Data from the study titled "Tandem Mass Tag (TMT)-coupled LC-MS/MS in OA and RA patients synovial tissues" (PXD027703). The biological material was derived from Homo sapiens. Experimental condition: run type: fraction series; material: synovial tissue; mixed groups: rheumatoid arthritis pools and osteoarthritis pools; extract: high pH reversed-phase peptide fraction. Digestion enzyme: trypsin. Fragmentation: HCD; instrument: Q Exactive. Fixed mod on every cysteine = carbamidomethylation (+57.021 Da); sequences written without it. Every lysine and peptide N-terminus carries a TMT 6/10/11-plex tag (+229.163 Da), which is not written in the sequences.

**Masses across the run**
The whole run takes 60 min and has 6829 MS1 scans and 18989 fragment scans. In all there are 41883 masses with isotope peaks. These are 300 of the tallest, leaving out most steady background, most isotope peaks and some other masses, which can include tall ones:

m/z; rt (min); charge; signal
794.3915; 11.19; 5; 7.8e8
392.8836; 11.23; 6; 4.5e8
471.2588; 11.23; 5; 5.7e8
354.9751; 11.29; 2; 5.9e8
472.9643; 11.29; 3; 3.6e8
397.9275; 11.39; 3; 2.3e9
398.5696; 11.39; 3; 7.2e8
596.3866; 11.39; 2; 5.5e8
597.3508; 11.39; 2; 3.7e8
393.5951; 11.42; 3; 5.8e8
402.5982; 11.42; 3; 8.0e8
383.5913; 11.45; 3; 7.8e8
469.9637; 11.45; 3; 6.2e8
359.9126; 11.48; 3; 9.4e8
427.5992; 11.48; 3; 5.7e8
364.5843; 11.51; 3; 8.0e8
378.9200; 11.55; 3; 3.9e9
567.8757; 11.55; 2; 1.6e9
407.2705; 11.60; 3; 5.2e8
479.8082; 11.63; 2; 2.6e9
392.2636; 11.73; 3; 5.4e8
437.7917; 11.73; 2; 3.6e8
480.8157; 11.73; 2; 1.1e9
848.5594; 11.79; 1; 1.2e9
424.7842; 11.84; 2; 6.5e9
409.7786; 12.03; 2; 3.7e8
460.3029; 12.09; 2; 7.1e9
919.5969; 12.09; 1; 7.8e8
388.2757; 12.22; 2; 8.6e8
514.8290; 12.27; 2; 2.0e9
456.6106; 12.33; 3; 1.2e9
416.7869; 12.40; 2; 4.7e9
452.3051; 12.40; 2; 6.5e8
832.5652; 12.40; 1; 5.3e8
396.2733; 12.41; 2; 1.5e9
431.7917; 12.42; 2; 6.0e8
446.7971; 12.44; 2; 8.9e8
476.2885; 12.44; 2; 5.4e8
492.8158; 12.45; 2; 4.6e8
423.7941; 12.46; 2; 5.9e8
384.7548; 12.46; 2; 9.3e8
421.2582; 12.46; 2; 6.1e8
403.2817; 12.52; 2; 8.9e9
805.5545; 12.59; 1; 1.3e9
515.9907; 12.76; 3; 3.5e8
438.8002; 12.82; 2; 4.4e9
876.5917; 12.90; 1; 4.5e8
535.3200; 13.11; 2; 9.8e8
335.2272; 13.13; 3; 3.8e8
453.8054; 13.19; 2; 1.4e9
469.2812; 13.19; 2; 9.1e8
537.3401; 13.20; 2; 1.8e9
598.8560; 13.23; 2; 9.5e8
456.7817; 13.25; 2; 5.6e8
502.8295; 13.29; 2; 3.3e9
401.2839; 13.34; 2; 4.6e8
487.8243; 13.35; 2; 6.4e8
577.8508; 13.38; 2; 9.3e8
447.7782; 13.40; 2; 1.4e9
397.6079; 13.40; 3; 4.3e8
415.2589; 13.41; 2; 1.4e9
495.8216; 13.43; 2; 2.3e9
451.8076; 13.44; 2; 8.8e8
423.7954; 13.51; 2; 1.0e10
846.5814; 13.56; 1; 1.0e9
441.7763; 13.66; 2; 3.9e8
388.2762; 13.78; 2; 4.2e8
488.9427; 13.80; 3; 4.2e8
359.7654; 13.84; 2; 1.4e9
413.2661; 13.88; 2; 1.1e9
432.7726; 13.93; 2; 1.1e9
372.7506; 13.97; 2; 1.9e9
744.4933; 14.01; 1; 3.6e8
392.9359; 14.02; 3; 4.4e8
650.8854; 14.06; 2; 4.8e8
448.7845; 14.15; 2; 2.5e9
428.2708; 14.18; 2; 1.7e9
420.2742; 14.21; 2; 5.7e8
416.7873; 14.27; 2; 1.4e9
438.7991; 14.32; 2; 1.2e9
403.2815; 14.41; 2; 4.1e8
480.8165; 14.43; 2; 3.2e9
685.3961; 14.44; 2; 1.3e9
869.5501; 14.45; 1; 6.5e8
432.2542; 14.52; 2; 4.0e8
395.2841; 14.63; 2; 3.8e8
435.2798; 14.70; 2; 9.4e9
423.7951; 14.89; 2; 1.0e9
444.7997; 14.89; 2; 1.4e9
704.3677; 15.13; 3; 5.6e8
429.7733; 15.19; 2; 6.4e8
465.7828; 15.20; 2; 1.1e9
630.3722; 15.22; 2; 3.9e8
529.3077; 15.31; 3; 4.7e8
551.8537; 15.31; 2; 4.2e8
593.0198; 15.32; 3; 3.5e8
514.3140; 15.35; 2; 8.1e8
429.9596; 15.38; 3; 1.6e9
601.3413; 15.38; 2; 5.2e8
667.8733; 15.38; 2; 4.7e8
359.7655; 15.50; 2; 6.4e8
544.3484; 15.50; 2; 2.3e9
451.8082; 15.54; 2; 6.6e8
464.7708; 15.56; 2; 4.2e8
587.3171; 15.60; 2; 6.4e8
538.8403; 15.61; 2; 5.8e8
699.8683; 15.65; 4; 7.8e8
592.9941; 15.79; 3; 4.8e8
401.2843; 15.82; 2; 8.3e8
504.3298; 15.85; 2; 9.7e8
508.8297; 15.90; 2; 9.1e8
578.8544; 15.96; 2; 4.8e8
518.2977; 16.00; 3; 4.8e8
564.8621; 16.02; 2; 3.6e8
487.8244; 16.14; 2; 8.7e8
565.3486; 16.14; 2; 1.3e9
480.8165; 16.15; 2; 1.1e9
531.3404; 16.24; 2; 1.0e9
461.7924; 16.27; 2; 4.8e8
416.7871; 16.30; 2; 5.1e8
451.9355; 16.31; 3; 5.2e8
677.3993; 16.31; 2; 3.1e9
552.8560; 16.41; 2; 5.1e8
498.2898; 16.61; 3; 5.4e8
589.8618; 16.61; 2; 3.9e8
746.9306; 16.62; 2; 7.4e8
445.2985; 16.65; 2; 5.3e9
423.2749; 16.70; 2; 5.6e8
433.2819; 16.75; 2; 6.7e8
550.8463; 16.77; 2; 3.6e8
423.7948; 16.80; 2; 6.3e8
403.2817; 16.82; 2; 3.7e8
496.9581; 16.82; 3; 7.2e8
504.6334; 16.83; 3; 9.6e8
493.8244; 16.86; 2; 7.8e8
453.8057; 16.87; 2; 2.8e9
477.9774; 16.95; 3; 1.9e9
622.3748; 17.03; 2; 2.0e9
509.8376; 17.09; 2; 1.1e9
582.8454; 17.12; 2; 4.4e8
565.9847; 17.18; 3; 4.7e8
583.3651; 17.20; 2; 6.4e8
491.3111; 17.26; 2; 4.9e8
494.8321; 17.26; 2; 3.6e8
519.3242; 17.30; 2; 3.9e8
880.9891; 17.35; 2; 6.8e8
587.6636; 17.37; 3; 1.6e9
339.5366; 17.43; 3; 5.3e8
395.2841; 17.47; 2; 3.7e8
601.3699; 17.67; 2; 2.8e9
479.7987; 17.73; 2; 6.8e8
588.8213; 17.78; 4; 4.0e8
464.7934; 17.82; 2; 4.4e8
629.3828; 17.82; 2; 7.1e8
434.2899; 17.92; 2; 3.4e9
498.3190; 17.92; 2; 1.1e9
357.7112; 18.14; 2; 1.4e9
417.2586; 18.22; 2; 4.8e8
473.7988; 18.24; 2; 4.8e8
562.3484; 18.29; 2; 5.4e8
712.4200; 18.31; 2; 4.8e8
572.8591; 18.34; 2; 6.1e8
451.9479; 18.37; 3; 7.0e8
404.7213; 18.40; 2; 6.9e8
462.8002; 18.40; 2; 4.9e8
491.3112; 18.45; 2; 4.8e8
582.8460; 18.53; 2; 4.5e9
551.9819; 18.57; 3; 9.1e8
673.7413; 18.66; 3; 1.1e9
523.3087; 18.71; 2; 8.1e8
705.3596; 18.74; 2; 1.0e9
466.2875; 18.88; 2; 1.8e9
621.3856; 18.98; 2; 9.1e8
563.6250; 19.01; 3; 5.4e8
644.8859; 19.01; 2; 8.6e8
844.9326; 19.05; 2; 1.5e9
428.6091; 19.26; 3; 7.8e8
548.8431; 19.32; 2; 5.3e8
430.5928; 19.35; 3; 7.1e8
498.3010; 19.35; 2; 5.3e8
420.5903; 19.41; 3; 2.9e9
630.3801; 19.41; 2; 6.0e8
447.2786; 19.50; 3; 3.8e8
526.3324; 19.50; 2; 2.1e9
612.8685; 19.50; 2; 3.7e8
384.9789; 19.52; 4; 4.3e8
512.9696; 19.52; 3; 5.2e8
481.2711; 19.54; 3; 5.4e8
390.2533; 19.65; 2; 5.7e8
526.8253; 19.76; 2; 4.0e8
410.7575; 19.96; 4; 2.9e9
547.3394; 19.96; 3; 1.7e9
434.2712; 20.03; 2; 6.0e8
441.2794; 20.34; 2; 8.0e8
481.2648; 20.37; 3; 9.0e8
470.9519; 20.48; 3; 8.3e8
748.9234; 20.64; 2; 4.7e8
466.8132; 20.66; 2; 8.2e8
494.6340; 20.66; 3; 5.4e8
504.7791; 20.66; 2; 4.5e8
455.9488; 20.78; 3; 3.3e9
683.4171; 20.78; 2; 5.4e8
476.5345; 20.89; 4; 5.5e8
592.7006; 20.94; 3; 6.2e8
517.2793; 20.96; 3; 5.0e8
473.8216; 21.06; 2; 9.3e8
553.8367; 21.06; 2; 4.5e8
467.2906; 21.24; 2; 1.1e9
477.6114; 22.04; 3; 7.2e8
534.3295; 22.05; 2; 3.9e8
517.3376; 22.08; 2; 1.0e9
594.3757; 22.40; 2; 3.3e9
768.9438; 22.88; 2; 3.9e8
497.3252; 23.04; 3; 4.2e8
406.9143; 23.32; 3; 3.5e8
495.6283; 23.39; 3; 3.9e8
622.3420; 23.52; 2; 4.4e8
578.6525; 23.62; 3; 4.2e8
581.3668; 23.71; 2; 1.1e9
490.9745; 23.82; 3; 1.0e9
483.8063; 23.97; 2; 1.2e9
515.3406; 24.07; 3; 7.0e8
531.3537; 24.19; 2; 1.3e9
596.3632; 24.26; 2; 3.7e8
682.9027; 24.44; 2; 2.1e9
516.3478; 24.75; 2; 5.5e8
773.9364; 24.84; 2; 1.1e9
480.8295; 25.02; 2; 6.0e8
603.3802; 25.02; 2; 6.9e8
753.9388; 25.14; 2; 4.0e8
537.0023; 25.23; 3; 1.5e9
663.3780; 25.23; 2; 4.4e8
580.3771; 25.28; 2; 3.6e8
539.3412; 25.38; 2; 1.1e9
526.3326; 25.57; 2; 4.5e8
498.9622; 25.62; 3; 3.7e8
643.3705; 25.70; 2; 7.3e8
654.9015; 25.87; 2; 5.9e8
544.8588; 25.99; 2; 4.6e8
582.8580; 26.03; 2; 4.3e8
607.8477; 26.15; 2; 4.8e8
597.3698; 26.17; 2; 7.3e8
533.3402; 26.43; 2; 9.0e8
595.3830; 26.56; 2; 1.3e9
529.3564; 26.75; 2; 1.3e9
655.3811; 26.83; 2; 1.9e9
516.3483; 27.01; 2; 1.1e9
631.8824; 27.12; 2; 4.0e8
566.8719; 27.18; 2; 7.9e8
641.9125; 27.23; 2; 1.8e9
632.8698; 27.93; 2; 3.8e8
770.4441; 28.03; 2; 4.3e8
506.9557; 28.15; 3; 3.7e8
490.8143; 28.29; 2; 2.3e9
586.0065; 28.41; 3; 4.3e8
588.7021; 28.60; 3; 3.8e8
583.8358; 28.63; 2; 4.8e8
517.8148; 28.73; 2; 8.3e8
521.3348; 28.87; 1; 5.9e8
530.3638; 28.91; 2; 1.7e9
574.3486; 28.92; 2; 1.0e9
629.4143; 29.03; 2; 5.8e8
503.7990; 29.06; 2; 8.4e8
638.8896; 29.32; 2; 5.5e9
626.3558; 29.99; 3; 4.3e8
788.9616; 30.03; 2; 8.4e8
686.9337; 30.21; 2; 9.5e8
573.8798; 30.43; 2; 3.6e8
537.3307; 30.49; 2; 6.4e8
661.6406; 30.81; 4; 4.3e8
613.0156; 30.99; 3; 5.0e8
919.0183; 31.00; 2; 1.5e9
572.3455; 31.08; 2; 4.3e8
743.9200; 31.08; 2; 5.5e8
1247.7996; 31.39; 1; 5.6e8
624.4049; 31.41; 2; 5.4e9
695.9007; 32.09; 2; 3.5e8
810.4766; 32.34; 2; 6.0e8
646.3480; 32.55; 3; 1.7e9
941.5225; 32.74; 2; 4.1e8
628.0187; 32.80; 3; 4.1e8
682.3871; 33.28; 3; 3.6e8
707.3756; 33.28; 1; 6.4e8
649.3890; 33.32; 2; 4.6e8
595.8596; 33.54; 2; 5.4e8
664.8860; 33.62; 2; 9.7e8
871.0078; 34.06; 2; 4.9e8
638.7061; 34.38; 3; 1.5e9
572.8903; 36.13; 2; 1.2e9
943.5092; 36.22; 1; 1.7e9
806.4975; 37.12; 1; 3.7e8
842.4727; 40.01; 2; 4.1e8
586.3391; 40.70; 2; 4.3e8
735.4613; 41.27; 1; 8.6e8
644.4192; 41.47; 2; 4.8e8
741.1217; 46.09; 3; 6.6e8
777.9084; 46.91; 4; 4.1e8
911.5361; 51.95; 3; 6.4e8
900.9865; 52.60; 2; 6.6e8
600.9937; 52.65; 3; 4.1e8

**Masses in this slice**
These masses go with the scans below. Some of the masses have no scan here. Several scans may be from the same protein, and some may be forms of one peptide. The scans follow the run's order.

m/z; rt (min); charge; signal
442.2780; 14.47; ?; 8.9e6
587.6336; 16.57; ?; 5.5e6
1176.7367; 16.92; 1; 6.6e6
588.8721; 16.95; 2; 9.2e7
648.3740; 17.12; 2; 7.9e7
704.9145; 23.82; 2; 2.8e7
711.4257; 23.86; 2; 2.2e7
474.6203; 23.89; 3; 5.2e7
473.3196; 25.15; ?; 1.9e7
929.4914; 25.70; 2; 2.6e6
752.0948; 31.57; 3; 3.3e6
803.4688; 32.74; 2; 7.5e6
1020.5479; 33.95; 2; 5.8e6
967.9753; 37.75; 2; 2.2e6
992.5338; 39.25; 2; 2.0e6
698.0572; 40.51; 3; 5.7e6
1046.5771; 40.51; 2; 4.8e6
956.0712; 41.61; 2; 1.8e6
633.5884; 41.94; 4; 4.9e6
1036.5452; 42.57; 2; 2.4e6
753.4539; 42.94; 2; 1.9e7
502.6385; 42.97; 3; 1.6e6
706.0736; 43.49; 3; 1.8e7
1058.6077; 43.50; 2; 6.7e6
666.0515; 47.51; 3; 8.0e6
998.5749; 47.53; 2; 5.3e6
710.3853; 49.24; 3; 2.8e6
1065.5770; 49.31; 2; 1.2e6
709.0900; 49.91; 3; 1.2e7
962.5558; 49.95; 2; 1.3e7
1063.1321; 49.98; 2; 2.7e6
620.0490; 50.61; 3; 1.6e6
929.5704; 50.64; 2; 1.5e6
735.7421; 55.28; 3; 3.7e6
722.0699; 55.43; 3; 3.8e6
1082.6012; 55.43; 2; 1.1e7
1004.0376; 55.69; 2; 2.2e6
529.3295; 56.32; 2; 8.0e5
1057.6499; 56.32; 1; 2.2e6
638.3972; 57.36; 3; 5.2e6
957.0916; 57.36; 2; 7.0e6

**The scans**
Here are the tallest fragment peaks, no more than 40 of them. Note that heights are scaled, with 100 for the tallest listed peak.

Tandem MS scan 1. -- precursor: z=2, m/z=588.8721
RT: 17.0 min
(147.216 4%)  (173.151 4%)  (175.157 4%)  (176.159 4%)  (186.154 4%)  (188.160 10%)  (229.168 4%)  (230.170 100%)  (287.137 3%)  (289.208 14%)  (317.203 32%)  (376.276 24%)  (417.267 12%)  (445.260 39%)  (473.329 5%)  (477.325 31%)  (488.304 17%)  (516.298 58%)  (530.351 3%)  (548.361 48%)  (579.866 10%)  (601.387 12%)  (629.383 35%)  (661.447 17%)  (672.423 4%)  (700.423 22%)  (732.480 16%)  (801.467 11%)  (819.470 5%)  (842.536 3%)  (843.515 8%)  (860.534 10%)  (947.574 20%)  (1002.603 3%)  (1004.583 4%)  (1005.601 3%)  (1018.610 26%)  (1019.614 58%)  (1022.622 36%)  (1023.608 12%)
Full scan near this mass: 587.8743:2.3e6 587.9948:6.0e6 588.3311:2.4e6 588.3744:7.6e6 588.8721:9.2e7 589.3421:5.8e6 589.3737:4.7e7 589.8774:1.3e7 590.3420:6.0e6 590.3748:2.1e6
Sequence: SQAIATK - 99%
Interpreted peaks: 376.276 -> y1, 477.325 -> y2, 548.361 -> y3, 661.447 -> y4, 732.480 -> y5, 860.534 -> y6, 317.203 -> b1, 445.260 -> b2, 516.298 -> b3, 629.383 -> b4, 700.423 -> b5, 801.467 -> b6, 530.351 -> y3-H2O, 842.536 -> y6-H2O, 843.515 -> y6-NH3, 289.208 -> a1, 417.267 -> a2, 488.304 -> a3, 601.387 -> a4, 672.423 -> a5, 579.866 -> precursor-H2O++, 230.170 -> intact tag

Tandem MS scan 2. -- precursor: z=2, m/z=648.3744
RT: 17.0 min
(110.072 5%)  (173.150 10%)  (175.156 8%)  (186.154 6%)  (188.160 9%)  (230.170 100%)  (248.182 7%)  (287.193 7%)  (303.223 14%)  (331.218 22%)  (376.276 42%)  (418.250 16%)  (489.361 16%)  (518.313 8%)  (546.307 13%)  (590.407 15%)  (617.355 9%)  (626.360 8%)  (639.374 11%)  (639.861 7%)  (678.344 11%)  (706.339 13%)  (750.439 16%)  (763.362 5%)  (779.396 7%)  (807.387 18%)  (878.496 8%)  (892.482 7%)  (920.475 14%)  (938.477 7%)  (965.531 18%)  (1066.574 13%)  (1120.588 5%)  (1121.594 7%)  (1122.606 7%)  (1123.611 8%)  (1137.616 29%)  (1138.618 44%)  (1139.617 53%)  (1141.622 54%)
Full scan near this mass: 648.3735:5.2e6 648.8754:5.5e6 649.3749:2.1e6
Sequence: TSQCTLK - 99%
Interpreted peaks: 376.276 -> y1, 489.361 -> y2, 590.407 -> y3, 750.439 -> y4, 878.496 -> y5, 965.531 -> y6, 331.218 -> b1, 418.250 -> b2, 546.307 -> b3, 706.339 -> b4, 807.387 -> b5, 920.475 -> b6, 303.223 -> a1, 518.313 -> a3, 678.344 -> a4, 779.396 -> a5, 639.374 -> precursor-H2O++, 639.861 -> precursor-NH3++, 230.170 -> intact tag

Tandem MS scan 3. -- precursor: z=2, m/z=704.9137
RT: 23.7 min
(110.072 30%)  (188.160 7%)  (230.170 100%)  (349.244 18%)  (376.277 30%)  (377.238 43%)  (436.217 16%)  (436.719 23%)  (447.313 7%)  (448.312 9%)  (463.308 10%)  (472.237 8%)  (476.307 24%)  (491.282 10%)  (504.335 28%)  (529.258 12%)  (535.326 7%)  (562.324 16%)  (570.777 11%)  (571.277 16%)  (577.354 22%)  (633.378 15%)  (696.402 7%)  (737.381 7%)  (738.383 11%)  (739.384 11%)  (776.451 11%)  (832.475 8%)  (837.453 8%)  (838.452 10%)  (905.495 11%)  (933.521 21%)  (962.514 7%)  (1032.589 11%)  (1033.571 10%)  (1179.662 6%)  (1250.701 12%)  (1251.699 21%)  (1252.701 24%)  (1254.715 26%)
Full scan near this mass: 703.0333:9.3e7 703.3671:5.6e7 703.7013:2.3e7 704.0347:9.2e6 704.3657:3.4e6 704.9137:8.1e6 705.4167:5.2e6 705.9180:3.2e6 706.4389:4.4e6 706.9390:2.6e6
Sequence: FVTQAEGAK - 99%
Interpreted peaks: 376.277 -> y1, 447.313 -> y2, 504.335 -> y3, 633.378 -> y4, 832.475 -> y6, 933.521 -> y7, 1032.589 -> y8, 377.238 -> b1, 476.307 -> b2, 577.354 -> b3, 776.451 -> b5, 905.495 -> b6, 962.514 -> b7, 349.244 -> a1, 448.312 -> a2, 696.402 -> precursor-NH3++, 230.170 -> intact tag

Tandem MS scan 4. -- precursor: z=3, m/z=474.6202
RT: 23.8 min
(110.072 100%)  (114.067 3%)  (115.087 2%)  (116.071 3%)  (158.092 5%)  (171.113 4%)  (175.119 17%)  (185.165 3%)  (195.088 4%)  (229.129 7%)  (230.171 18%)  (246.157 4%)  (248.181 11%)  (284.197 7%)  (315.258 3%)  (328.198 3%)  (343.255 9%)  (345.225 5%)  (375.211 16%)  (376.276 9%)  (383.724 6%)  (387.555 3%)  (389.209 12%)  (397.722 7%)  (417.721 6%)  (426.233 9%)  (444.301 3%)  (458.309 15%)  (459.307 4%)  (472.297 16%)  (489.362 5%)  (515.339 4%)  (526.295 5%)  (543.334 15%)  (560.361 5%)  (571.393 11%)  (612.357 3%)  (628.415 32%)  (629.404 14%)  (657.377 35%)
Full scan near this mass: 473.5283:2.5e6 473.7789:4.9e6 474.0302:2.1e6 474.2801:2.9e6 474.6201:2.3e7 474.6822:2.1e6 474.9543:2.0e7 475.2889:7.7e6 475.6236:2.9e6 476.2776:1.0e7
Sequence: LEANHGLLVAR - 99%
Interpreted peaks: 175.119 -> y1, 246.157 -> y2, 345.225 -> y3, 458.309 -> y4, 571.393 -> y5, 628.415 -> y6, 343.255 -> b1, 472.297 -> b2, 543.334 -> b3, 657.377 -> b4, 397.722 -> b5++, 426.233 -> b6++, 158.092 -> y1-NH3, 229.129 -> y2-NH3, 328.198 -> y3-NH3, 389.209 -> b5-NH3++, 417.721 -> b6-NH3++, 315.258 -> a1, 444.301 -> a2, 515.339 -> a3, 171.113 -> internal GL, 195.088 -> internal HG, 284.197 -> internal GLL, 110.072 -> H immonium, 230.171 -> intact tag

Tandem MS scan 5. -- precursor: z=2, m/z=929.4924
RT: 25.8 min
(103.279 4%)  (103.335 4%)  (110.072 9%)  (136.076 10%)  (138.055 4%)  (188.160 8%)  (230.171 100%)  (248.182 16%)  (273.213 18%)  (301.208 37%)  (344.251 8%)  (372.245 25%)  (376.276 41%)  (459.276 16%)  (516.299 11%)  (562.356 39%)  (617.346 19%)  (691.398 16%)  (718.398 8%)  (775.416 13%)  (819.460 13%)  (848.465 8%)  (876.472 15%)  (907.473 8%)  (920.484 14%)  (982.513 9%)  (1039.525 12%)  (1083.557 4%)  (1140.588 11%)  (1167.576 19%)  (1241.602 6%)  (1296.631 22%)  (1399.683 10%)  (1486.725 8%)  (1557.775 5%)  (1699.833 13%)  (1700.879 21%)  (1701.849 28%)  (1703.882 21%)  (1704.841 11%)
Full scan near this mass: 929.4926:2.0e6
Sequence: AASGTTGTYQEWK - 99%
Interpreted peaks: 376.276 -> y1, 562.356 -> y2, 691.398 -> y3, 819.460 -> y4, 982.513 -> y5, 1083.557 -> y6, 1140.588 -> y7, 1486.725 -> y11, 1557.775 -> y12, 301.208 -> b1, 372.245 -> b2, 459.276 -> b3, 516.299 -> b4, 617.346 -> b5, 718.398 -> b6, 775.416 -> b7, 876.472 -> b8, 1039.525 -> b9, 1167.576 -> b10, 1296.631 -> b11, 273.213 -> a1, 344.251 -> a2, 848.465 -> a8, 920.484 -> precursor-H2O++, 136.076 -> Y immonium, 230.171 -> intact tag

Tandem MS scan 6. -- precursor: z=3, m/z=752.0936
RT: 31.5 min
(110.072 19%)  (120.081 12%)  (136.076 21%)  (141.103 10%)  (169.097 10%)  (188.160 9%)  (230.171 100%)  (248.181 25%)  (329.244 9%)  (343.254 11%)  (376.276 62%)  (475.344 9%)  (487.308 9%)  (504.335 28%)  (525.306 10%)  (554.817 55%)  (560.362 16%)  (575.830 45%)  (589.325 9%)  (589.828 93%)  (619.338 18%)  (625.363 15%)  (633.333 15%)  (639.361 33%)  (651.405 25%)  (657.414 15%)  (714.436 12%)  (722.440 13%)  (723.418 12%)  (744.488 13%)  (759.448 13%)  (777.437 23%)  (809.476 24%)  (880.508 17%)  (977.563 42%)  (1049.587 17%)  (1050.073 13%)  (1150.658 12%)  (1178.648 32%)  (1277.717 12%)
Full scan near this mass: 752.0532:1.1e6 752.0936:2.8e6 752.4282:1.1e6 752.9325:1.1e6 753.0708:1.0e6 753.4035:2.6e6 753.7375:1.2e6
Sequence: FKEEGEVPASAFQK - 99%
Interpreted peaks: 376.276 -> y1, 504.335 -> y2, 651.405 -> y3, 722.440 -> y4, 809.476 -> y5, 880.508 -> y6, 977.563 -> y7, 525.306 -> b5++, 1178.648 -> b6, 589.828 -> b6++, 1277.717 -> b7, 639.361 -> b7++, 487.308 -> y2-NH3, 1150.658 -> a6, 141.103 -> internal PA-CO, 169.097 -> internal PA, 120.081 -> F immonium, 230.171 -> intact tag

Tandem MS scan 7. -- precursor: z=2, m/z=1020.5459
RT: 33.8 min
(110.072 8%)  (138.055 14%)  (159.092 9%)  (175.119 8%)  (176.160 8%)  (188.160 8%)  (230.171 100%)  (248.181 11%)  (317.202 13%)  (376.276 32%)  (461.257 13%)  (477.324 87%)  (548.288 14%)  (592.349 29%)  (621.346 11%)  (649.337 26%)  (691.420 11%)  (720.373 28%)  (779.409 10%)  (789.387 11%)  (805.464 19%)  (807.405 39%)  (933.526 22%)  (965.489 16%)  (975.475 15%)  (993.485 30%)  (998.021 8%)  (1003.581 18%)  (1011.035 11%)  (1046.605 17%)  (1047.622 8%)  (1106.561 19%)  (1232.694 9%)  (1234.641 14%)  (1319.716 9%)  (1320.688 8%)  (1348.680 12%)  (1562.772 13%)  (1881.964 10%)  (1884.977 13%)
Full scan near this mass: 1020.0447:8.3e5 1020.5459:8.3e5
Sequence: SGSSTASWIQNVDTK with an M+1 precursor - 99%
Interpreted peaks: 376.276 -> y1, 477.324 -> y2, 592.349 -> y3, 691.420 -> y4, 805.464 -> y5, 933.526 -> y6, 1046.605 -> y7, 1232.694 -> y8, 1319.716 -> y9, 317.202 -> b1, 461.257 -> b3, 548.288 -> b4, 649.337 -> b5, 720.373 -> b6, 807.405 -> b7, 993.485 -> b8, 1106.561 -> b9, 1348.680 -> b11, 1562.772 -> b13, 975.475 -> b8-H2O, 621.346 -> a5, 779.409 -> a7, 965.489 -> a8, 1011.035 -> precursor-H2O++, 159.092 -> W immonium, 230.171 -> intact tag

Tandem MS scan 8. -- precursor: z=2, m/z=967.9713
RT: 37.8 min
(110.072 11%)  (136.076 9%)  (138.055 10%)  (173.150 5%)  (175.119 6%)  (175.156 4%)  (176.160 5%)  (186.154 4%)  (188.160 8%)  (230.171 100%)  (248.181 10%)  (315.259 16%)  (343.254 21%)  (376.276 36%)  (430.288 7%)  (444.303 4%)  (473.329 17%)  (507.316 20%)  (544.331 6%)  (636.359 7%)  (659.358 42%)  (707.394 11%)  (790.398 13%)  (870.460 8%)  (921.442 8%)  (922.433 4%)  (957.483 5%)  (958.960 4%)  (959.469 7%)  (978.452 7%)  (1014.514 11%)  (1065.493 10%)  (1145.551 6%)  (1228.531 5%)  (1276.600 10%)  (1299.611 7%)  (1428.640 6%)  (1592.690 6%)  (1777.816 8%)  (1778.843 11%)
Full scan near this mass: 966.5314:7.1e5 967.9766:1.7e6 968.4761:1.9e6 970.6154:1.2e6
Sequence: LSNDMMGSYAEMK - 90%
Interpreted peaks: 376.276 -> y1, 507.316 -> y2, 636.359 -> y3, 707.394 -> y4, 870.460 -> y5, 957.483 -> y6, 1014.514 -> y7, 1145.551 -> y8, 1276.600 -> y9, 1592.690 -> y12, 343.254 -> b1, 430.288 -> b2, 544.331 -> b3, 659.358 -> b4, 790.398 -> b5, 921.442 -> b6, 978.452 -> b7, 1065.493 -> b8, 1428.640 -> b11, 315.259 -> a1, 958.960 -> precursor-H2O++, 959.469 -> precursor-NH3++, 136.076 -> Y immonium, 230.171 -> intact tag

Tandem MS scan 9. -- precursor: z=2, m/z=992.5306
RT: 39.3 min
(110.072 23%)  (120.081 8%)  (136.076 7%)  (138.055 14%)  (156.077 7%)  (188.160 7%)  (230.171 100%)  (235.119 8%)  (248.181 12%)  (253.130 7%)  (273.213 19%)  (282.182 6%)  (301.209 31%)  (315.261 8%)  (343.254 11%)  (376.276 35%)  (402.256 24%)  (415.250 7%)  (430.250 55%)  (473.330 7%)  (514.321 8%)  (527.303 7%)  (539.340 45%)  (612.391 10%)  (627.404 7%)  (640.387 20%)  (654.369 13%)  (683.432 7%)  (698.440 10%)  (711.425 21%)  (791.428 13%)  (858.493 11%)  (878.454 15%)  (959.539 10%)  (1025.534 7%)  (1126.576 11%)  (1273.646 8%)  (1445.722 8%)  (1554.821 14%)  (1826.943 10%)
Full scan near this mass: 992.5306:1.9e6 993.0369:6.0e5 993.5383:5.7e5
Sequence: AEPLAFTFSHDYK - 99%
Interpreted peaks: 376.276 -> y1, 539.340 -> y2, 654.369 -> y3, 791.428 -> y4, 878.454 -> y5, 1025.534 -> y6, 1126.576 -> y7, 1273.646 -> y8, 1554.821 -> y11, 301.209 -> b1, 430.250 -> b2, 527.303 -> b3, 640.387 -> b4, 711.425 -> b5, 858.493 -> b6, 959.539 -> b7, 1445.722 -> b11, 273.213 -> a1, 402.256 -> a2, 612.391 -> a4, 683.432 -> a5, 282.182 -> internal PLA, 110.072 -> H immonium, 120.081 -> F immonium, 136.076 -> Y immonium, 230.171 -> intact tag

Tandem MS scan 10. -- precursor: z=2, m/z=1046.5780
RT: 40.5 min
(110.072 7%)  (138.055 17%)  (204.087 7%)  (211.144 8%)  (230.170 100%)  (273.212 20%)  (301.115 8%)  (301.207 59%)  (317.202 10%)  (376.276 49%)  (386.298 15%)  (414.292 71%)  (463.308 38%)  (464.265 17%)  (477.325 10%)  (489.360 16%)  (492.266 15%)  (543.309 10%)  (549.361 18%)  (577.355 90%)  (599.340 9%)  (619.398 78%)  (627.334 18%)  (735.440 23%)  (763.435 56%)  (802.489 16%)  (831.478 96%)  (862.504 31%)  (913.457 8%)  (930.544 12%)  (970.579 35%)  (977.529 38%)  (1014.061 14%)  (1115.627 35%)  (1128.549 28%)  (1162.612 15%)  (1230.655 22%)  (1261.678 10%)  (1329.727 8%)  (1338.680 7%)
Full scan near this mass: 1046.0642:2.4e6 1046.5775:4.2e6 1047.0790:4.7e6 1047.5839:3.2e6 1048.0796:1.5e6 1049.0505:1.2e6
Sequence: ALYWVN[Deamidated]GQVPDGVSK - 99%
Interpreted peaks: 376.276 -> y1, 463.308 -> y2, 619.398 -> y4, 831.478 -> y6, 930.544 -> y7, 1115.627 -> y9, 1230.655 -> y10, 1329.727 -> y11, 301.207 -> b1, 414.292 -> b2, 577.355 -> b3, 763.435 -> b4, 862.504 -> b5, 977.529 -> b6, 1162.612 -> b8, 1261.678 -> b9, 273.212 -> a1, 386.298 -> a2, 549.361 -> a3, 735.440 -> a4, 301.115 -> internal N[Deamidated]GQ, 230.170 -> intact tag

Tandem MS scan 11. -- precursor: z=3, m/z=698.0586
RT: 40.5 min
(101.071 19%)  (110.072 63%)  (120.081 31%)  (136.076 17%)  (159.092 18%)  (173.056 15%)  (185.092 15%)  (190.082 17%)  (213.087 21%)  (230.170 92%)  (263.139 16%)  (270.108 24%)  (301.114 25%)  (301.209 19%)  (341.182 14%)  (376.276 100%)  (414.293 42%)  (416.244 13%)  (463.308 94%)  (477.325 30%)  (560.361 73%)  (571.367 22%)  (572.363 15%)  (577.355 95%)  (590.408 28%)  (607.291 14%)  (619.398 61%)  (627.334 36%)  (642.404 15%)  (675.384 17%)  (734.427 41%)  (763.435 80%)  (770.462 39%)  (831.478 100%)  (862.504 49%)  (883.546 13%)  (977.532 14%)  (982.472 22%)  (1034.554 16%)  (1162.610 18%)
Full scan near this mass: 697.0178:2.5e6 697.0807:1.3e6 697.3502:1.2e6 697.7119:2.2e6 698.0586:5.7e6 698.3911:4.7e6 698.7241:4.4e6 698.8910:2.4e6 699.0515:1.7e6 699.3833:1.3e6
The same neutral mass as scan 10, in a different charge state and at about the same time. The peaks in common include that scan's b4, b5, b6, b8, y1, y2, y4 and y6.
Sequence: ALYWVN[Deamidated]GQVPDGVSK - 99%
Interpreted peaks: 376.276 -> y1, 463.308 -> y2, 619.398 -> y4, 734.427 -> y5, 831.478 -> y6, 416.244 -> y6++, 301.209 -> b1, 414.293 -> b2, 577.355 -> b3, 763.435 -> b4, 862.504 -> b5, 977.532 -> b6, 1034.554 -> b7, 1162.610 -> b8, 173.056 -> internal N[Deamidated]G, 185.092 -> internal PD-CO, 213.087 -> internal PD, 270.108 -> internal PDG, 301.114 -> internal N[Deamidated]GQ, 101.071 -> Q immonium, 136.076 -> Y immonium, 159.092 -> W immonium, 230.170 -> intact tag

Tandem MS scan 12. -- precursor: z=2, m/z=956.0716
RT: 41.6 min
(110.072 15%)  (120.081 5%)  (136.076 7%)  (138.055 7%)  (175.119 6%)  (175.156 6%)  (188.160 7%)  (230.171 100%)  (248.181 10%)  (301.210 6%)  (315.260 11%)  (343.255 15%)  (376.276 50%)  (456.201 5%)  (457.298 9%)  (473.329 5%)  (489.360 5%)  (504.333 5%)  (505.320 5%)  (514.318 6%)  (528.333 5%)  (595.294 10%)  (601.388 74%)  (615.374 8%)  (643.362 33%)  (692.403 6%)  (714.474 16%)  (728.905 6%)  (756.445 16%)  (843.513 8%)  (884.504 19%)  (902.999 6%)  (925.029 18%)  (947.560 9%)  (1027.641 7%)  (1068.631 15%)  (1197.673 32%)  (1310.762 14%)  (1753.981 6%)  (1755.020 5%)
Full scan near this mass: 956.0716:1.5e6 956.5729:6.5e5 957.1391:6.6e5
Sequence: LNGEIQALELPQK - 99%
Interpreted peaks: 376.276 -> y1, 504.333 -> y2, 601.388 -> y3, 714.474 -> y4, 843.513 -> y5, 1027.641 -> y7, 343.255 -> b1, 457.298 -> b2, 514.318 -> b3, 643.362 -> b4, 756.445 -> b5, 884.504 -> b6, 1068.631 -> b8, 1197.673 -> b9, 1310.762 -> b10, 505.320 -> y7-H2O++, 315.260 -> a1, 947.560 -> precursor-NH3++, 230.171 -> intact tag

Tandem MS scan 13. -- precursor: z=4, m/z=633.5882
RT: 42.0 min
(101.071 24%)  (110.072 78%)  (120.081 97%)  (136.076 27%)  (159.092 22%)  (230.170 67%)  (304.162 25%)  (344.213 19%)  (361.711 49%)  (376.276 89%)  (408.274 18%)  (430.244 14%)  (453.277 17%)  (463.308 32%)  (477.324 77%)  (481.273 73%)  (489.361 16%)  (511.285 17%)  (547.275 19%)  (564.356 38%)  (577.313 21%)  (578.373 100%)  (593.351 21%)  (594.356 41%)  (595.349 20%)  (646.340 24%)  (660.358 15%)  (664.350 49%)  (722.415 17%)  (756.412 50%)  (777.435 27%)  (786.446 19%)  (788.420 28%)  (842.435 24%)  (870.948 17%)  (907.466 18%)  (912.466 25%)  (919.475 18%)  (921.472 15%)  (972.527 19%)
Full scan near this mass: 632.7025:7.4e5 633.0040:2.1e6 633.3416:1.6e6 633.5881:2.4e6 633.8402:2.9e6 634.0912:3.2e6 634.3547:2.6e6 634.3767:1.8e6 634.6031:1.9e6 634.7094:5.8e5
Sequence: NHLQLEGLFFTN[Deamidated]GEHTSK - 65%
Interpreted peaks: 376.276 -> y1, 463.308 -> y2, 564.356 -> y3, 344.213 -> b1, 481.273 -> b2, 594.356 -> b3, 722.415 -> b4, 361.711 -> b4++, 511.285 -> b7++, 756.412 -> b11-H2O++, 842.435 -> b13-H2O++, 453.277 -> a2, 101.071 -> Q immonium, 110.072 -> H immonium, 120.081 -> F immonium, 230.170 -> intact tag

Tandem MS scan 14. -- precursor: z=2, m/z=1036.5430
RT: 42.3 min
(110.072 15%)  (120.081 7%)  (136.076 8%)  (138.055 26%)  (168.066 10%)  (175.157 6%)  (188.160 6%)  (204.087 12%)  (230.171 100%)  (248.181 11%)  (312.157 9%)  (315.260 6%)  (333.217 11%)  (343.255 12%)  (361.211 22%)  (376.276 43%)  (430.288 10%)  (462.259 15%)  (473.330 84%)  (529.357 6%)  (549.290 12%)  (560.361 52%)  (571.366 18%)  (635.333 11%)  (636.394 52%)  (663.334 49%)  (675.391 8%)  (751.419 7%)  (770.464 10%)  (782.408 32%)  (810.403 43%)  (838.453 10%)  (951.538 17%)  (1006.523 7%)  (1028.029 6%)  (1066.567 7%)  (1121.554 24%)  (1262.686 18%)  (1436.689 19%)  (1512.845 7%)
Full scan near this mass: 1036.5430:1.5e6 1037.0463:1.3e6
Sequence: MTSNFPVDLSDYPK - 99%
Interpreted peaks: 376.276 -> y1, 473.330 -> y2, 636.394 -> y3, 751.419 -> y4, 838.453 -> y5, 951.538 -> y6, 1066.567 -> y7, 1262.686 -> y9, 361.211 -> b1, 462.259 -> b2, 549.290 -> b3, 663.334 -> b4, 810.403 -> b5, 1006.523 -> b7, 1121.554 -> b8, 1436.689 -> b11, 333.217 -> a1, 782.408 -> a5, 1028.029 -> precursor-NH3++, 312.157 -> internal PVD, 120.081 -> F immonium, 136.076 -> Y immonium, 230.171 -> intact tag

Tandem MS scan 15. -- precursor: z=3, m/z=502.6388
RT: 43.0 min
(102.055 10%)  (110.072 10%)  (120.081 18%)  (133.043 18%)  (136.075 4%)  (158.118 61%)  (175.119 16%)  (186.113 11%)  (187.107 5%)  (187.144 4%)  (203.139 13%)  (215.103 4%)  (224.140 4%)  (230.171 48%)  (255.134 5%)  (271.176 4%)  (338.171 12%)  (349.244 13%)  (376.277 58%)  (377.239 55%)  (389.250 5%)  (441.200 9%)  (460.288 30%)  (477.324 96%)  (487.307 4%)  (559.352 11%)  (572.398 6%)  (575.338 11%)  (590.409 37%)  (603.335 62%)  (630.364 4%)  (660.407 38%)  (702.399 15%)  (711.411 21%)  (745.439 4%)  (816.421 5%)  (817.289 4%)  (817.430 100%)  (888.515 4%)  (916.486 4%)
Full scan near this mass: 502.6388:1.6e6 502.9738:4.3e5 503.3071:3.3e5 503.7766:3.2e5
Sequence: FPEVDVLTK - 99%
Interpreted peaks: 376.277 -> y1, 477.324 -> y2, 590.409 -> y3, 377.239 -> b1, 603.335 -> b3, 702.399 -> b4, 817.430 -> b5, 572.398 -> y3-H2O, 349.244 -> a1, 575.338 -> a3, 187.107 -> internal VD-CO, 215.103 -> internal VD, 441.200 -> internal PEVD, 102.055 -> E immonium, 120.081 -> F immonium, 230.171 -> intact tag

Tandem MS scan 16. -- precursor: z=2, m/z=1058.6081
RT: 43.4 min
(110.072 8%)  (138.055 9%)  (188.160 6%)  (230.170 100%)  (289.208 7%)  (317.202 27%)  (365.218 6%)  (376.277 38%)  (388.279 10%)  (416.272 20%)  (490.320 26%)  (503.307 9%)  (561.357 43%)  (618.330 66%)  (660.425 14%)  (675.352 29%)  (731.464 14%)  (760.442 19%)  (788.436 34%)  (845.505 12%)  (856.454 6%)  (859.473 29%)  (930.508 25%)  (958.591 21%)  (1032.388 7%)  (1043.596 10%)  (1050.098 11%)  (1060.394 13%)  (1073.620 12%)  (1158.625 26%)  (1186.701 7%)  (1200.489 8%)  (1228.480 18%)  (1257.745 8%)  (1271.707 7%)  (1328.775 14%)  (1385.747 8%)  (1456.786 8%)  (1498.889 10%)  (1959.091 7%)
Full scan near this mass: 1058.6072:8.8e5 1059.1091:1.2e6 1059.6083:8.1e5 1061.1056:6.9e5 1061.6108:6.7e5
Sequence: SVSDGIAALDLNAVANK - 99%
Interpreted peaks: 376.277 -> y1, 490.320 -> y2, 561.357 -> y3, 660.425 -> y4, 731.464 -> y5, 845.505 -> y6, 958.591 -> y7, 1073.620 -> y8, 1186.701 -> y9, 1257.745 -> y10, 1328.775 -> y11, 1498.889 -> y13, 317.202 -> b1, 416.272 -> b2, 503.307 -> b3, 618.330 -> b4, 675.352 -> b5, 788.436 -> b6, 859.473 -> b7, 930.508 -> b8, 1043.596 -> b9, 1158.625 -> b10, 1271.707 -> b11, 1385.747 -> b12, 1456.786 -> b13, 289.208 -> a1, 388.279 -> a2, 760.442 -> a6, 1050.098 -> precursor-NH3++, 230.170 -> intact tag

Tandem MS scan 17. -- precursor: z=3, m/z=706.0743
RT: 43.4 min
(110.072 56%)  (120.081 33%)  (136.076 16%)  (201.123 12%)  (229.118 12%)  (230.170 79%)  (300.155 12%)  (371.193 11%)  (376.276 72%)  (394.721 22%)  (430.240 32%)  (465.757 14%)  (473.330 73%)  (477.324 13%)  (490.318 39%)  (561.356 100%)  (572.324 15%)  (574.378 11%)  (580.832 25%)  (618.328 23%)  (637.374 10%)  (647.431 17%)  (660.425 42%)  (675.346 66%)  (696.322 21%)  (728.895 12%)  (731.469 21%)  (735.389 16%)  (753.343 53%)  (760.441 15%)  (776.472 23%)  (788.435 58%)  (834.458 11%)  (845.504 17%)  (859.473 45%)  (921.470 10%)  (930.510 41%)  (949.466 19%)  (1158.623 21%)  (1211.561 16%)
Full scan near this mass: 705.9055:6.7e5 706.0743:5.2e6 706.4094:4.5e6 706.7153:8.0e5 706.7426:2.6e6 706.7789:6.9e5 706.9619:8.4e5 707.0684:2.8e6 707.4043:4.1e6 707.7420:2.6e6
Same neutral mass as scan 16, in a different charge state and at about the same time. Recurring here: that scan's b7, b8, b10, y1, y2, y3, y4 and y6.
Sequence: SVSDGIAALDLNAVANK - 99%
Interpreted peaks: 376.276 -> y1, 490.318 -> y2, 561.356 -> y3, 660.425 -> y4, 845.504 -> y6, 618.328 -> b4, 675.346 -> b5, 788.435 -> b6, 859.473 -> b7, 930.510 -> b8, 1158.623 -> b10, 760.441 -> a6, 201.123 -> internal LD-CO, 229.118 -> internal LD, 300.155 -> internal ALD, 371.193 -> internal AALD, 230.170 -> intact tag

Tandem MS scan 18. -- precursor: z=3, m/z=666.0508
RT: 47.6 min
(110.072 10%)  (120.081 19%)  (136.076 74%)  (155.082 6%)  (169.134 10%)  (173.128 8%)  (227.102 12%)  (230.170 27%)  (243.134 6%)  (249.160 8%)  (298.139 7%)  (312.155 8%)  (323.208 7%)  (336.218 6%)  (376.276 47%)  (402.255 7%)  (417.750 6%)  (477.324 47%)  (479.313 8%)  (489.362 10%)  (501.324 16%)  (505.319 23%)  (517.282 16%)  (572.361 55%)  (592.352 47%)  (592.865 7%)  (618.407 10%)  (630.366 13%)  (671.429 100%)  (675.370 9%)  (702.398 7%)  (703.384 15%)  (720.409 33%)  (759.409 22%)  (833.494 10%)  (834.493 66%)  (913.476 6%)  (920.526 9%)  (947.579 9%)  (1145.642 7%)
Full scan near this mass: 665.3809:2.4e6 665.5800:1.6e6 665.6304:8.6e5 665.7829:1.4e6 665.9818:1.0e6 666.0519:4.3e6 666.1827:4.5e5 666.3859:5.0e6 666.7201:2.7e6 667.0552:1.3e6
Sequence: ATVAVYLESLQDTK - 99%
Interpreted peaks: 376.276 -> y1, 477.324 -> y2, 592.352 -> y3, 720.409 -> y4, 833.494 -> y5, 920.526 -> y6, 402.255 -> b2, 501.324 -> b3, 572.361 -> b4, 671.429 -> b5, 834.493 -> b6, 947.579 -> b7, 702.398 -> y4-H2O, 703.384 -> y4-NH3, 1145.642 -> b9-H2O, 243.134 -> internal LE, 136.076 -> Y immonium, 230.170 -> intact tag

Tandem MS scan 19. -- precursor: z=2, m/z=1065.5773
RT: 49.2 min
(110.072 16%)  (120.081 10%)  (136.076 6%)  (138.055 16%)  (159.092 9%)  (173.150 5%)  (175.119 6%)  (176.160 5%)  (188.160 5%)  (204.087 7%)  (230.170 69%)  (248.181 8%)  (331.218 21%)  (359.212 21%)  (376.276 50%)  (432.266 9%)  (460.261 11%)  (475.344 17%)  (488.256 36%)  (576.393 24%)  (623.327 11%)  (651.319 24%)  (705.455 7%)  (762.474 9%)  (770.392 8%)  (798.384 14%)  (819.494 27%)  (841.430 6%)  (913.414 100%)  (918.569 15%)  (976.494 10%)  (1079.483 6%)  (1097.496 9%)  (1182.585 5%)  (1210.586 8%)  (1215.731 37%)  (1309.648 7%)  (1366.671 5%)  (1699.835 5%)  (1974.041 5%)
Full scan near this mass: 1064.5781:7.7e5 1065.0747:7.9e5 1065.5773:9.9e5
Sequence: EEYFDPSIVGWTVK with an M+2 precursor - 99%
Interpreted peaks: 376.276 -> y1, 475.344 -> y2, 576.393 -> y3, 762.474 -> y4, 819.494 -> y5, 918.569 -> y6, 1215.731 -> y9, 359.212 -> b1, 488.256 -> b2, 651.319 -> b3, 798.384 -> b4, 913.414 -> b5, 1097.496 -> b7, 1210.586 -> b8, 1309.648 -> b9, 1366.671 -> b10, 1079.483 -> b7-H2O, 331.218 -> a1, 460.261 -> a2, 623.327 -> a3, 770.392 -> a4, 1182.585 -> a8, 120.081 -> F immonium, 136.076 -> Y immonium, 159.092 -> W immonium, 230.170 -> intact tag

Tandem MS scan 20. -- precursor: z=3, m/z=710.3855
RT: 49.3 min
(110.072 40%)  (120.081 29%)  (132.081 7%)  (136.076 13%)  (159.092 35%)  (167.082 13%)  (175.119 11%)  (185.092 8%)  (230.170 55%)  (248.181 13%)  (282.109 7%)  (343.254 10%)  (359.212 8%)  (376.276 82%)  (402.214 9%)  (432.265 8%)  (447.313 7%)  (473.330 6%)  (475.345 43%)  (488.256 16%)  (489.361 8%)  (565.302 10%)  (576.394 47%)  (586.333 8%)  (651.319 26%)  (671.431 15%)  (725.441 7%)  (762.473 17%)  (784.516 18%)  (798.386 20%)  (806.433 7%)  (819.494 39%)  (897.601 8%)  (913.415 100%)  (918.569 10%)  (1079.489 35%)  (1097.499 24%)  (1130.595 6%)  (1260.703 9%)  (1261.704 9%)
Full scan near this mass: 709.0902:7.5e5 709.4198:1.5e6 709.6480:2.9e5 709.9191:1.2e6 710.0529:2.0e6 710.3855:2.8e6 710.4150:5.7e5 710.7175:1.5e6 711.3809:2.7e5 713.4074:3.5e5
Sequence: EEYFDPSIVGWTVK with an M+1 precursor - 99%
Interpreted peaks: 376.276 -> y1, 475.345 -> y2, 576.394 -> y3, 762.473 -> y4, 819.494 -> y5, 918.569 -> y6, 359.212 -> b1, 488.256 -> b2, 651.319 -> b3, 798.386 -> b4, 913.415 -> b5, 1097.499 -> b7, 1079.489 -> b7-H2O, 167.082 -> internal PS-H2O, 185.092 -> internal PS, 120.081 -> F immonium, 136.076 -> Y immonium, 159.092 -> W immonium, 230.170 -> intact tag

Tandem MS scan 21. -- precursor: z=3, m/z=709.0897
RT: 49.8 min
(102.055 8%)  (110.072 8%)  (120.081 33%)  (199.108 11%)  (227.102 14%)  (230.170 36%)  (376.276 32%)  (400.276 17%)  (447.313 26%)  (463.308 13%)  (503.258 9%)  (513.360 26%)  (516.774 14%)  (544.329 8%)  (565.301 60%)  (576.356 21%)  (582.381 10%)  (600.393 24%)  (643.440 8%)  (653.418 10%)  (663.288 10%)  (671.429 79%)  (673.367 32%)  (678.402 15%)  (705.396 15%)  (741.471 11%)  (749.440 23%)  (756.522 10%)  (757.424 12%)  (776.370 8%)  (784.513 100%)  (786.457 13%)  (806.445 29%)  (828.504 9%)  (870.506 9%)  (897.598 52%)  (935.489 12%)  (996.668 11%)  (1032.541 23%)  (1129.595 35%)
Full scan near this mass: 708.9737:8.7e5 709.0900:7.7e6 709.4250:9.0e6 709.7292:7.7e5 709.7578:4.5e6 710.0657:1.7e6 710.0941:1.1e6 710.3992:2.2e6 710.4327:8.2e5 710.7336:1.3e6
Sequence: GIISALLVPPETEEAK - 99%
Interpreted peaks: 376.276 -> y1, 447.313 -> y2, 576.356 -> y3, 705.396 -> y4, 806.445 -> y5, 935.489 -> y6, 1032.541 -> y7, 516.774 -> y7++, 1129.595 -> y8, 565.301 -> y8++, 400.276 -> b2, 513.360 -> b3, 600.393 -> b4, 671.429 -> b5, 784.513 -> b6, 897.598 -> b7, 996.668 -> b8, 582.381 -> b4-H2O, 653.418 -> b5-H2O, 756.522 -> a6, 199.108 -> internal PE-CO, 227.102 -> internal PE, 102.055 -> E immonium, 230.170 -> intact tag

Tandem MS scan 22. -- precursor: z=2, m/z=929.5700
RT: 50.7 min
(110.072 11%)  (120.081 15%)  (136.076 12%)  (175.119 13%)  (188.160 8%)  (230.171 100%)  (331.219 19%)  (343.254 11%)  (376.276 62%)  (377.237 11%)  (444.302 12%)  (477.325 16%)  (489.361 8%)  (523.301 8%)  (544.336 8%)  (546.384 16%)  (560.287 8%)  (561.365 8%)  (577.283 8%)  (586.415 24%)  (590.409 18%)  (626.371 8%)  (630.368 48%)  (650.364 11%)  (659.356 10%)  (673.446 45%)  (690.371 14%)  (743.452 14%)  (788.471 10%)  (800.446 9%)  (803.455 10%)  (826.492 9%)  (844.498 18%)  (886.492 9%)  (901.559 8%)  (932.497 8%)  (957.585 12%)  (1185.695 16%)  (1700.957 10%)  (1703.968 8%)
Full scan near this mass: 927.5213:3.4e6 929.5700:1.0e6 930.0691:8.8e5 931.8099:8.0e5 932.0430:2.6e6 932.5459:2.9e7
Sequence: TLADLTLLDSPIK - 99%
Interpreted peaks: 376.276 -> y1, 489.361 -> y2, 586.415 -> y3, 673.446 -> y4, 788.471 -> y5, 901.559 -> y6, 331.219 -> b1, 444.302 -> b2, 630.368 -> b4, 743.452 -> b5, 844.498 -> b6, 957.585 -> b7, 1185.695 -> b9, 826.492 -> b6-H2O, 230.171 -> intact tag

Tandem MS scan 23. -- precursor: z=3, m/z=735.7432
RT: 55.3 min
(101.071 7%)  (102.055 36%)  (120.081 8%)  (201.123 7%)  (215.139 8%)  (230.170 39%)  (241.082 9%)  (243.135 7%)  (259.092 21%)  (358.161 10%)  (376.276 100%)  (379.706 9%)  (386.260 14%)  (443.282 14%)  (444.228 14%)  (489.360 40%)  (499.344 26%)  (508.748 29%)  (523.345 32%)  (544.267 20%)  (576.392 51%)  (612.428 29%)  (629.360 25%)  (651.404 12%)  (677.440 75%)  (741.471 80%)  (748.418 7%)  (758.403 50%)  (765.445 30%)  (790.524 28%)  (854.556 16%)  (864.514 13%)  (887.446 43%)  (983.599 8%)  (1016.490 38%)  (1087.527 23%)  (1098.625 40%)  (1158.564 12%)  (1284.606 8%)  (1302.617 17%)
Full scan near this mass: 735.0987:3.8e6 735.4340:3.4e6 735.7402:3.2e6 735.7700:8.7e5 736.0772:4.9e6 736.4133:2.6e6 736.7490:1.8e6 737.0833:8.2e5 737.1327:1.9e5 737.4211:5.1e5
Sequence: VNWEEEAASGLLTSLK - 99%
Interpreted peaks: 376.276 -> y1, 489.360 -> y2, 576.392 -> y3, 677.440 -> y4, 790.524 -> y5, 443.282 -> b2, 629.360 -> b3, 758.403 -> b4, 887.446 -> b5, 1016.490 -> b6, 1087.527 -> b7, 1158.564 -> b8, 1302.617 -> b10, 1284.606 -> b10-H2O, 201.123 -> internal SL, 215.139 -> internal LT, 241.082 -> internal EE-H2O, 259.092 -> internal EE, 102.055 -> E immonium, 230.170 -> intact tag

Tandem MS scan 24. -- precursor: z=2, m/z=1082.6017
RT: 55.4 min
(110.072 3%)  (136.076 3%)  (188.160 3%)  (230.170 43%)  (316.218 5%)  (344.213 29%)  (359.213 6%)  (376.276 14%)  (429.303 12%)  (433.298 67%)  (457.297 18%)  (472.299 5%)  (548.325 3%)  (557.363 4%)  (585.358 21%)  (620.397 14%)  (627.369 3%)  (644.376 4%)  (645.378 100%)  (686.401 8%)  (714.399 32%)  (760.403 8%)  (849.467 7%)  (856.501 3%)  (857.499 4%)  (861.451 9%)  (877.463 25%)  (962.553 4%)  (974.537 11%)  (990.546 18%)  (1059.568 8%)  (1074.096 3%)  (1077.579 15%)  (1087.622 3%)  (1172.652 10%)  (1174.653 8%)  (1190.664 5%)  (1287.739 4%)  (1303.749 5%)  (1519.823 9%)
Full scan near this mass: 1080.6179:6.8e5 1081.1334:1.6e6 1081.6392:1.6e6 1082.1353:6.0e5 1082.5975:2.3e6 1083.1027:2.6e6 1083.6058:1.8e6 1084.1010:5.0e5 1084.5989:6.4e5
Sequence: NIQEYLSILTDPDGK - 99%
Interpreted peaks: 376.276 -> y1, 433.298 -> y2, 548.325 -> y3, 645.378 -> y4, 760.403 -> y5, 861.451 -> y6, 974.537 -> y7, 1087.622 -> y8, 1174.653 -> y9, 1287.739 -> y10, 644.376 -> y10++, 344.213 -> b1, 457.297 -> b2, 585.358 -> b3, 714.399 -> b4, 877.463 -> b5, 990.546 -> b6, 1077.579 -> b7, 1190.664 -> b8, 1303.749 -> b9, 1519.823 -> b11, 627.369 -> y4-H2O, 1059.568 -> b7-H2O, 1172.652 -> b8-H2O, 316.218 -> a1, 429.303 -> a2, 557.363 -> a3, 686.401 -> a4, 849.467 -> a5, 962.553 -> a6, 1074.096 -> precursor-NH3++, 136.076 -> Y immonium, 230.170 -> intact tag

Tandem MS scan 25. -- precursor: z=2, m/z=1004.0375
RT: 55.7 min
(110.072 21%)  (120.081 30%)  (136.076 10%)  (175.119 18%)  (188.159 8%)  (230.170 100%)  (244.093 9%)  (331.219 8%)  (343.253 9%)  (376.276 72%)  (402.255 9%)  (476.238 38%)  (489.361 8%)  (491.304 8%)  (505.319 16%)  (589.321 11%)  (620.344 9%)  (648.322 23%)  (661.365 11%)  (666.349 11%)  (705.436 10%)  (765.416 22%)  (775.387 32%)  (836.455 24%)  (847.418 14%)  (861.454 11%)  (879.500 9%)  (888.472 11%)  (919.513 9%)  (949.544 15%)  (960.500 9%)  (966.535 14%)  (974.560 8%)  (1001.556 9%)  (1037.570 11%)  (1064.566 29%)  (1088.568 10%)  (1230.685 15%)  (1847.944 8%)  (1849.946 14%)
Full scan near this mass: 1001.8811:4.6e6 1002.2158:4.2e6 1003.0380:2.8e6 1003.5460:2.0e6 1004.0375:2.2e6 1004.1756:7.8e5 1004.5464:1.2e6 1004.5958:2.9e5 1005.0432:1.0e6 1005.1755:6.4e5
Sequence: TAMDQALQWLEDK - 99%
Interpreted peaks: 376.276 -> y1, 491.304 -> y2, 620.344 -> y3, 919.513 -> y5, 331.219 -> b1, 402.255 -> b2, 648.322 -> b4, 847.418 -> b6, 960.500 -> b7, 1088.568 -> b8, 230.170 -> intact tag

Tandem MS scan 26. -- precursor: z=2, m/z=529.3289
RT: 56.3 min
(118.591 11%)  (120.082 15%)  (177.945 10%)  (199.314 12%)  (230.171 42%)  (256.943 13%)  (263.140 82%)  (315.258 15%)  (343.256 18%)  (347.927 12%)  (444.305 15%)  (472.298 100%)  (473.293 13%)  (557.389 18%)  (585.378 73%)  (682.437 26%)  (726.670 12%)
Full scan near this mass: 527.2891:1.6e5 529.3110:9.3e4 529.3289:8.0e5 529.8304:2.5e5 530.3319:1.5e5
Sequence: IEIPLPF - 95%
Interpreted peaks: 263.140 -> y2, 343.256 -> b1, 472.298 -> b2, 585.378 -> b3, 682.437 -> b4, 315.258 -> a1, 444.305 -> a2, 557.389 -> a3, 120.082 -> F immonium, 230.171 -> intact tag

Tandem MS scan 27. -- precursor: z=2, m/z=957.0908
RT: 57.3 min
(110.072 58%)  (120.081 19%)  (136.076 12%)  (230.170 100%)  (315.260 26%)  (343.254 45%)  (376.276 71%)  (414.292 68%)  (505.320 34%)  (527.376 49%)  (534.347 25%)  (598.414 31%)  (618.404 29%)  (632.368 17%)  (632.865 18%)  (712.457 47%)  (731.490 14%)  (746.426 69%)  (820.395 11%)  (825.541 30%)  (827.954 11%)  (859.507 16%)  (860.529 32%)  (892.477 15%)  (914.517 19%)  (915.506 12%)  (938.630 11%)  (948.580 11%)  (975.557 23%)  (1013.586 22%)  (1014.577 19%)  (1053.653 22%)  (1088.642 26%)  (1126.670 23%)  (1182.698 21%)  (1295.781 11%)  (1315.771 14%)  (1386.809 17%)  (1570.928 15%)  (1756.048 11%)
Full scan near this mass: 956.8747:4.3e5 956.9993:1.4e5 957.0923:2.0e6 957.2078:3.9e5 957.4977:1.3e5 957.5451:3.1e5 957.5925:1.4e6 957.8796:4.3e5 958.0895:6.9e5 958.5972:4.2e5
Sequence: IAIANIIDEIIEK - 99%
Interpreted peaks: 376.276 -> y1, 505.320 -> y2, 618.404 -> y3, 731.490 -> y4, 860.529 -> y5, 975.557 -> y6, 1088.642 -> y7, 1315.771 -> y9, 1386.809 -> y10, 1570.928 -> y12, 343.254 -> b1, 414.292 -> b2, 527.376 -> b3, 598.414 -> b4, 712.457 -> b5, 825.541 -> b6, 938.630 -> b7, 1053.653 -> b8, 1182.698 -> b9, 1295.781 -> b10, 315.260 -> a1, 948.580 -> precursor-NH3++, 230.170 -> intact tag

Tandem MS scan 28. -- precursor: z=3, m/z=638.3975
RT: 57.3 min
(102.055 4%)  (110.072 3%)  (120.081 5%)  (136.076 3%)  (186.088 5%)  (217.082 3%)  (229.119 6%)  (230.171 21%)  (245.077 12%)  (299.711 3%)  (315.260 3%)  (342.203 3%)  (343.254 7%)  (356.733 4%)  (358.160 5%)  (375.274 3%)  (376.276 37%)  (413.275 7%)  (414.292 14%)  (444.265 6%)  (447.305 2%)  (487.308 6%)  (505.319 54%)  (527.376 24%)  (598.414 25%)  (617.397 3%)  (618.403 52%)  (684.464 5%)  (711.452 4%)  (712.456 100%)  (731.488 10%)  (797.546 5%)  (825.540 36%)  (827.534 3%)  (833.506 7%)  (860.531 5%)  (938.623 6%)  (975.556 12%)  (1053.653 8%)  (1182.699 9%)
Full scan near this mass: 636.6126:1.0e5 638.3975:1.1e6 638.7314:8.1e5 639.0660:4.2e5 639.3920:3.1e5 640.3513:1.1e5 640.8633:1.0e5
Same neutral mass as scan 27, at another charge and at about the same time. Shared peaks include scan 27's b8, b9, y1, y2, y3, y4, y5 and y6.
Sequence: IAIANIIDEIIEK - 99%
Interpreted peaks: 376.276 -> y1, 505.319 -> y2, 618.403 -> y3, 731.488 -> y4, 860.531 -> y5, 975.556 -> y6, 343.254 -> b1, 414.292 -> b2, 527.376 -> b3, 598.414 -> b4, 712.456 -> b5, 825.540 -> b6, 938.623 -> b7, 1053.653 -> b8, 1182.699 -> b9, 487.308 -> y2-H2O, 315.260 -> a1, 684.464 -> a5, 797.546 -> a6, 186.088 -> internal AN, 217.082 -> internal DE-CO, 229.119 -> internal ID, 245.077 -> internal DE, 342.203 -> internal IID, 358.160 -> internal IDE, 102.055 -> E immonium, 230.171 -> intact tag

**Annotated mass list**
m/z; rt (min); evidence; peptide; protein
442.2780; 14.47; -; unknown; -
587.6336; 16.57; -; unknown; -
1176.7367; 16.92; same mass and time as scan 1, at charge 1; SQAIATK; APOB
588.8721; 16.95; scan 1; SQAIATK; APOB
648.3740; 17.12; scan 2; TSQCTLK; APOB
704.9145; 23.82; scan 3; FVTQAEGAK; APOB
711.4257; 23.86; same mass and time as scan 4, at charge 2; LEANHGLLVAR; CAVIN3
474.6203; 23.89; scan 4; LEANHGLLVAR; CAVIN3
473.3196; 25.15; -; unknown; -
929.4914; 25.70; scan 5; AASGTTGTYQEWK; APOB
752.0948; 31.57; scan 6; FKEEGEVPASAFQK; CAVIN3
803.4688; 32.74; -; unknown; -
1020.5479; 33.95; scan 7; SGSSTASWIQNVDTK with an M+1 precursor; APOB
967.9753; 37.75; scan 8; LSNDMMGSYAEMK; APOB
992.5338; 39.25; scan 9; AEPLAFTFSHDYK; APOB
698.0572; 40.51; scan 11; ALYWVN[Deamidated]GQVPDGVSK; APOB
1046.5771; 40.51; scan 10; ALYWVN[Deamidated]GQVPDGVSK; APOB
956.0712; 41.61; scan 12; LNGEIQALELPQK; APOB
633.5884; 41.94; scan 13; NHLQLEGLFFTN[Deamidated]GEHTSK (uncertain); APOB, if the peptide is right
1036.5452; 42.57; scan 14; MTSNFPVDLSDYPK; APOB
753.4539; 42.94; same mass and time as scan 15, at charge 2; FPEVDVLTK; APOB
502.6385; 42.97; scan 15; FPEVDVLTK; APOB
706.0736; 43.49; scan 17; SVSDGIAALDLNAVANK; APOB
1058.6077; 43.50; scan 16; SVSDGIAALDLNAVANK; APOB
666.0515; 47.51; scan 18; ATVAVYLESLQDTK; APOB
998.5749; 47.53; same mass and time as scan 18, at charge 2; ATVAVYLESLQDTK; APOB
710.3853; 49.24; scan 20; EEYFDPSIVGWTVK with an M+1 precursor; APOB
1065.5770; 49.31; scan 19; EEYFDPSIVGWTVK with an M+2 precursor; APOB
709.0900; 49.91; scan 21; GIISALLVPPETEEAK; APOB
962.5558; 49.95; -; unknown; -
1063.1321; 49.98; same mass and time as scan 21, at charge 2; GIISALLVPPETEEAK; APOB
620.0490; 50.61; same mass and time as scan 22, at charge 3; TLADLTLLDSPIK; APOB
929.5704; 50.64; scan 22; TLADLTLLDSPIK; APOB
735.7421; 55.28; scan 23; VNWEEEAASGLLTSLK; APOB
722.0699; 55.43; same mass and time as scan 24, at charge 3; NIQEYLSILTDPDGK; APOB
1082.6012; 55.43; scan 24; NIQEYLSILTDPDGK; APOB
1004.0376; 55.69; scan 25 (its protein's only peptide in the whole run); TAMDQALQWLEDK; GSTT2B (or a close relative) (rests on one peptide)
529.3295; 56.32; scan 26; IEIPLPF; APOB
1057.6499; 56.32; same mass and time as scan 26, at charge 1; IEIPLPF; APOB
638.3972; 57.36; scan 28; IAIANIIDEIIEK; APOB
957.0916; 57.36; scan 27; IAIANIIDEIIEK; APOB

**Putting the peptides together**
- Scans 1, 2, 3, 5, 7, 8, 9, 10, 11, 12, 14, 15, 16, 17, 18, 19, 20, 21, 22, 23, 24, 26, 27 and 28: 20 peptides of Apolipoprotein B-100 (APOB, P04114). These scans cover residues 94-100, 159-174, 718-732, 1035-1043, 1189-1202, 1296-1302, 1738-1750, 1935-1947, 2013-2025, 2196-2208, 2241-2255, 2450-2462, 2475-2488, 3791-3799, 3830-3846, 4056-4071, 4133-4145, 4386-4399, 4447-4461 and 4479-4485 of its 4563 residues. Scan 13 may belong here too.
- Scans 4 and 6: 2 peptides of Caveolae-associated protein 3 (CAVIN3, Q969G5). These scans cover residues 109-119 and 127-140 of its 261 residues.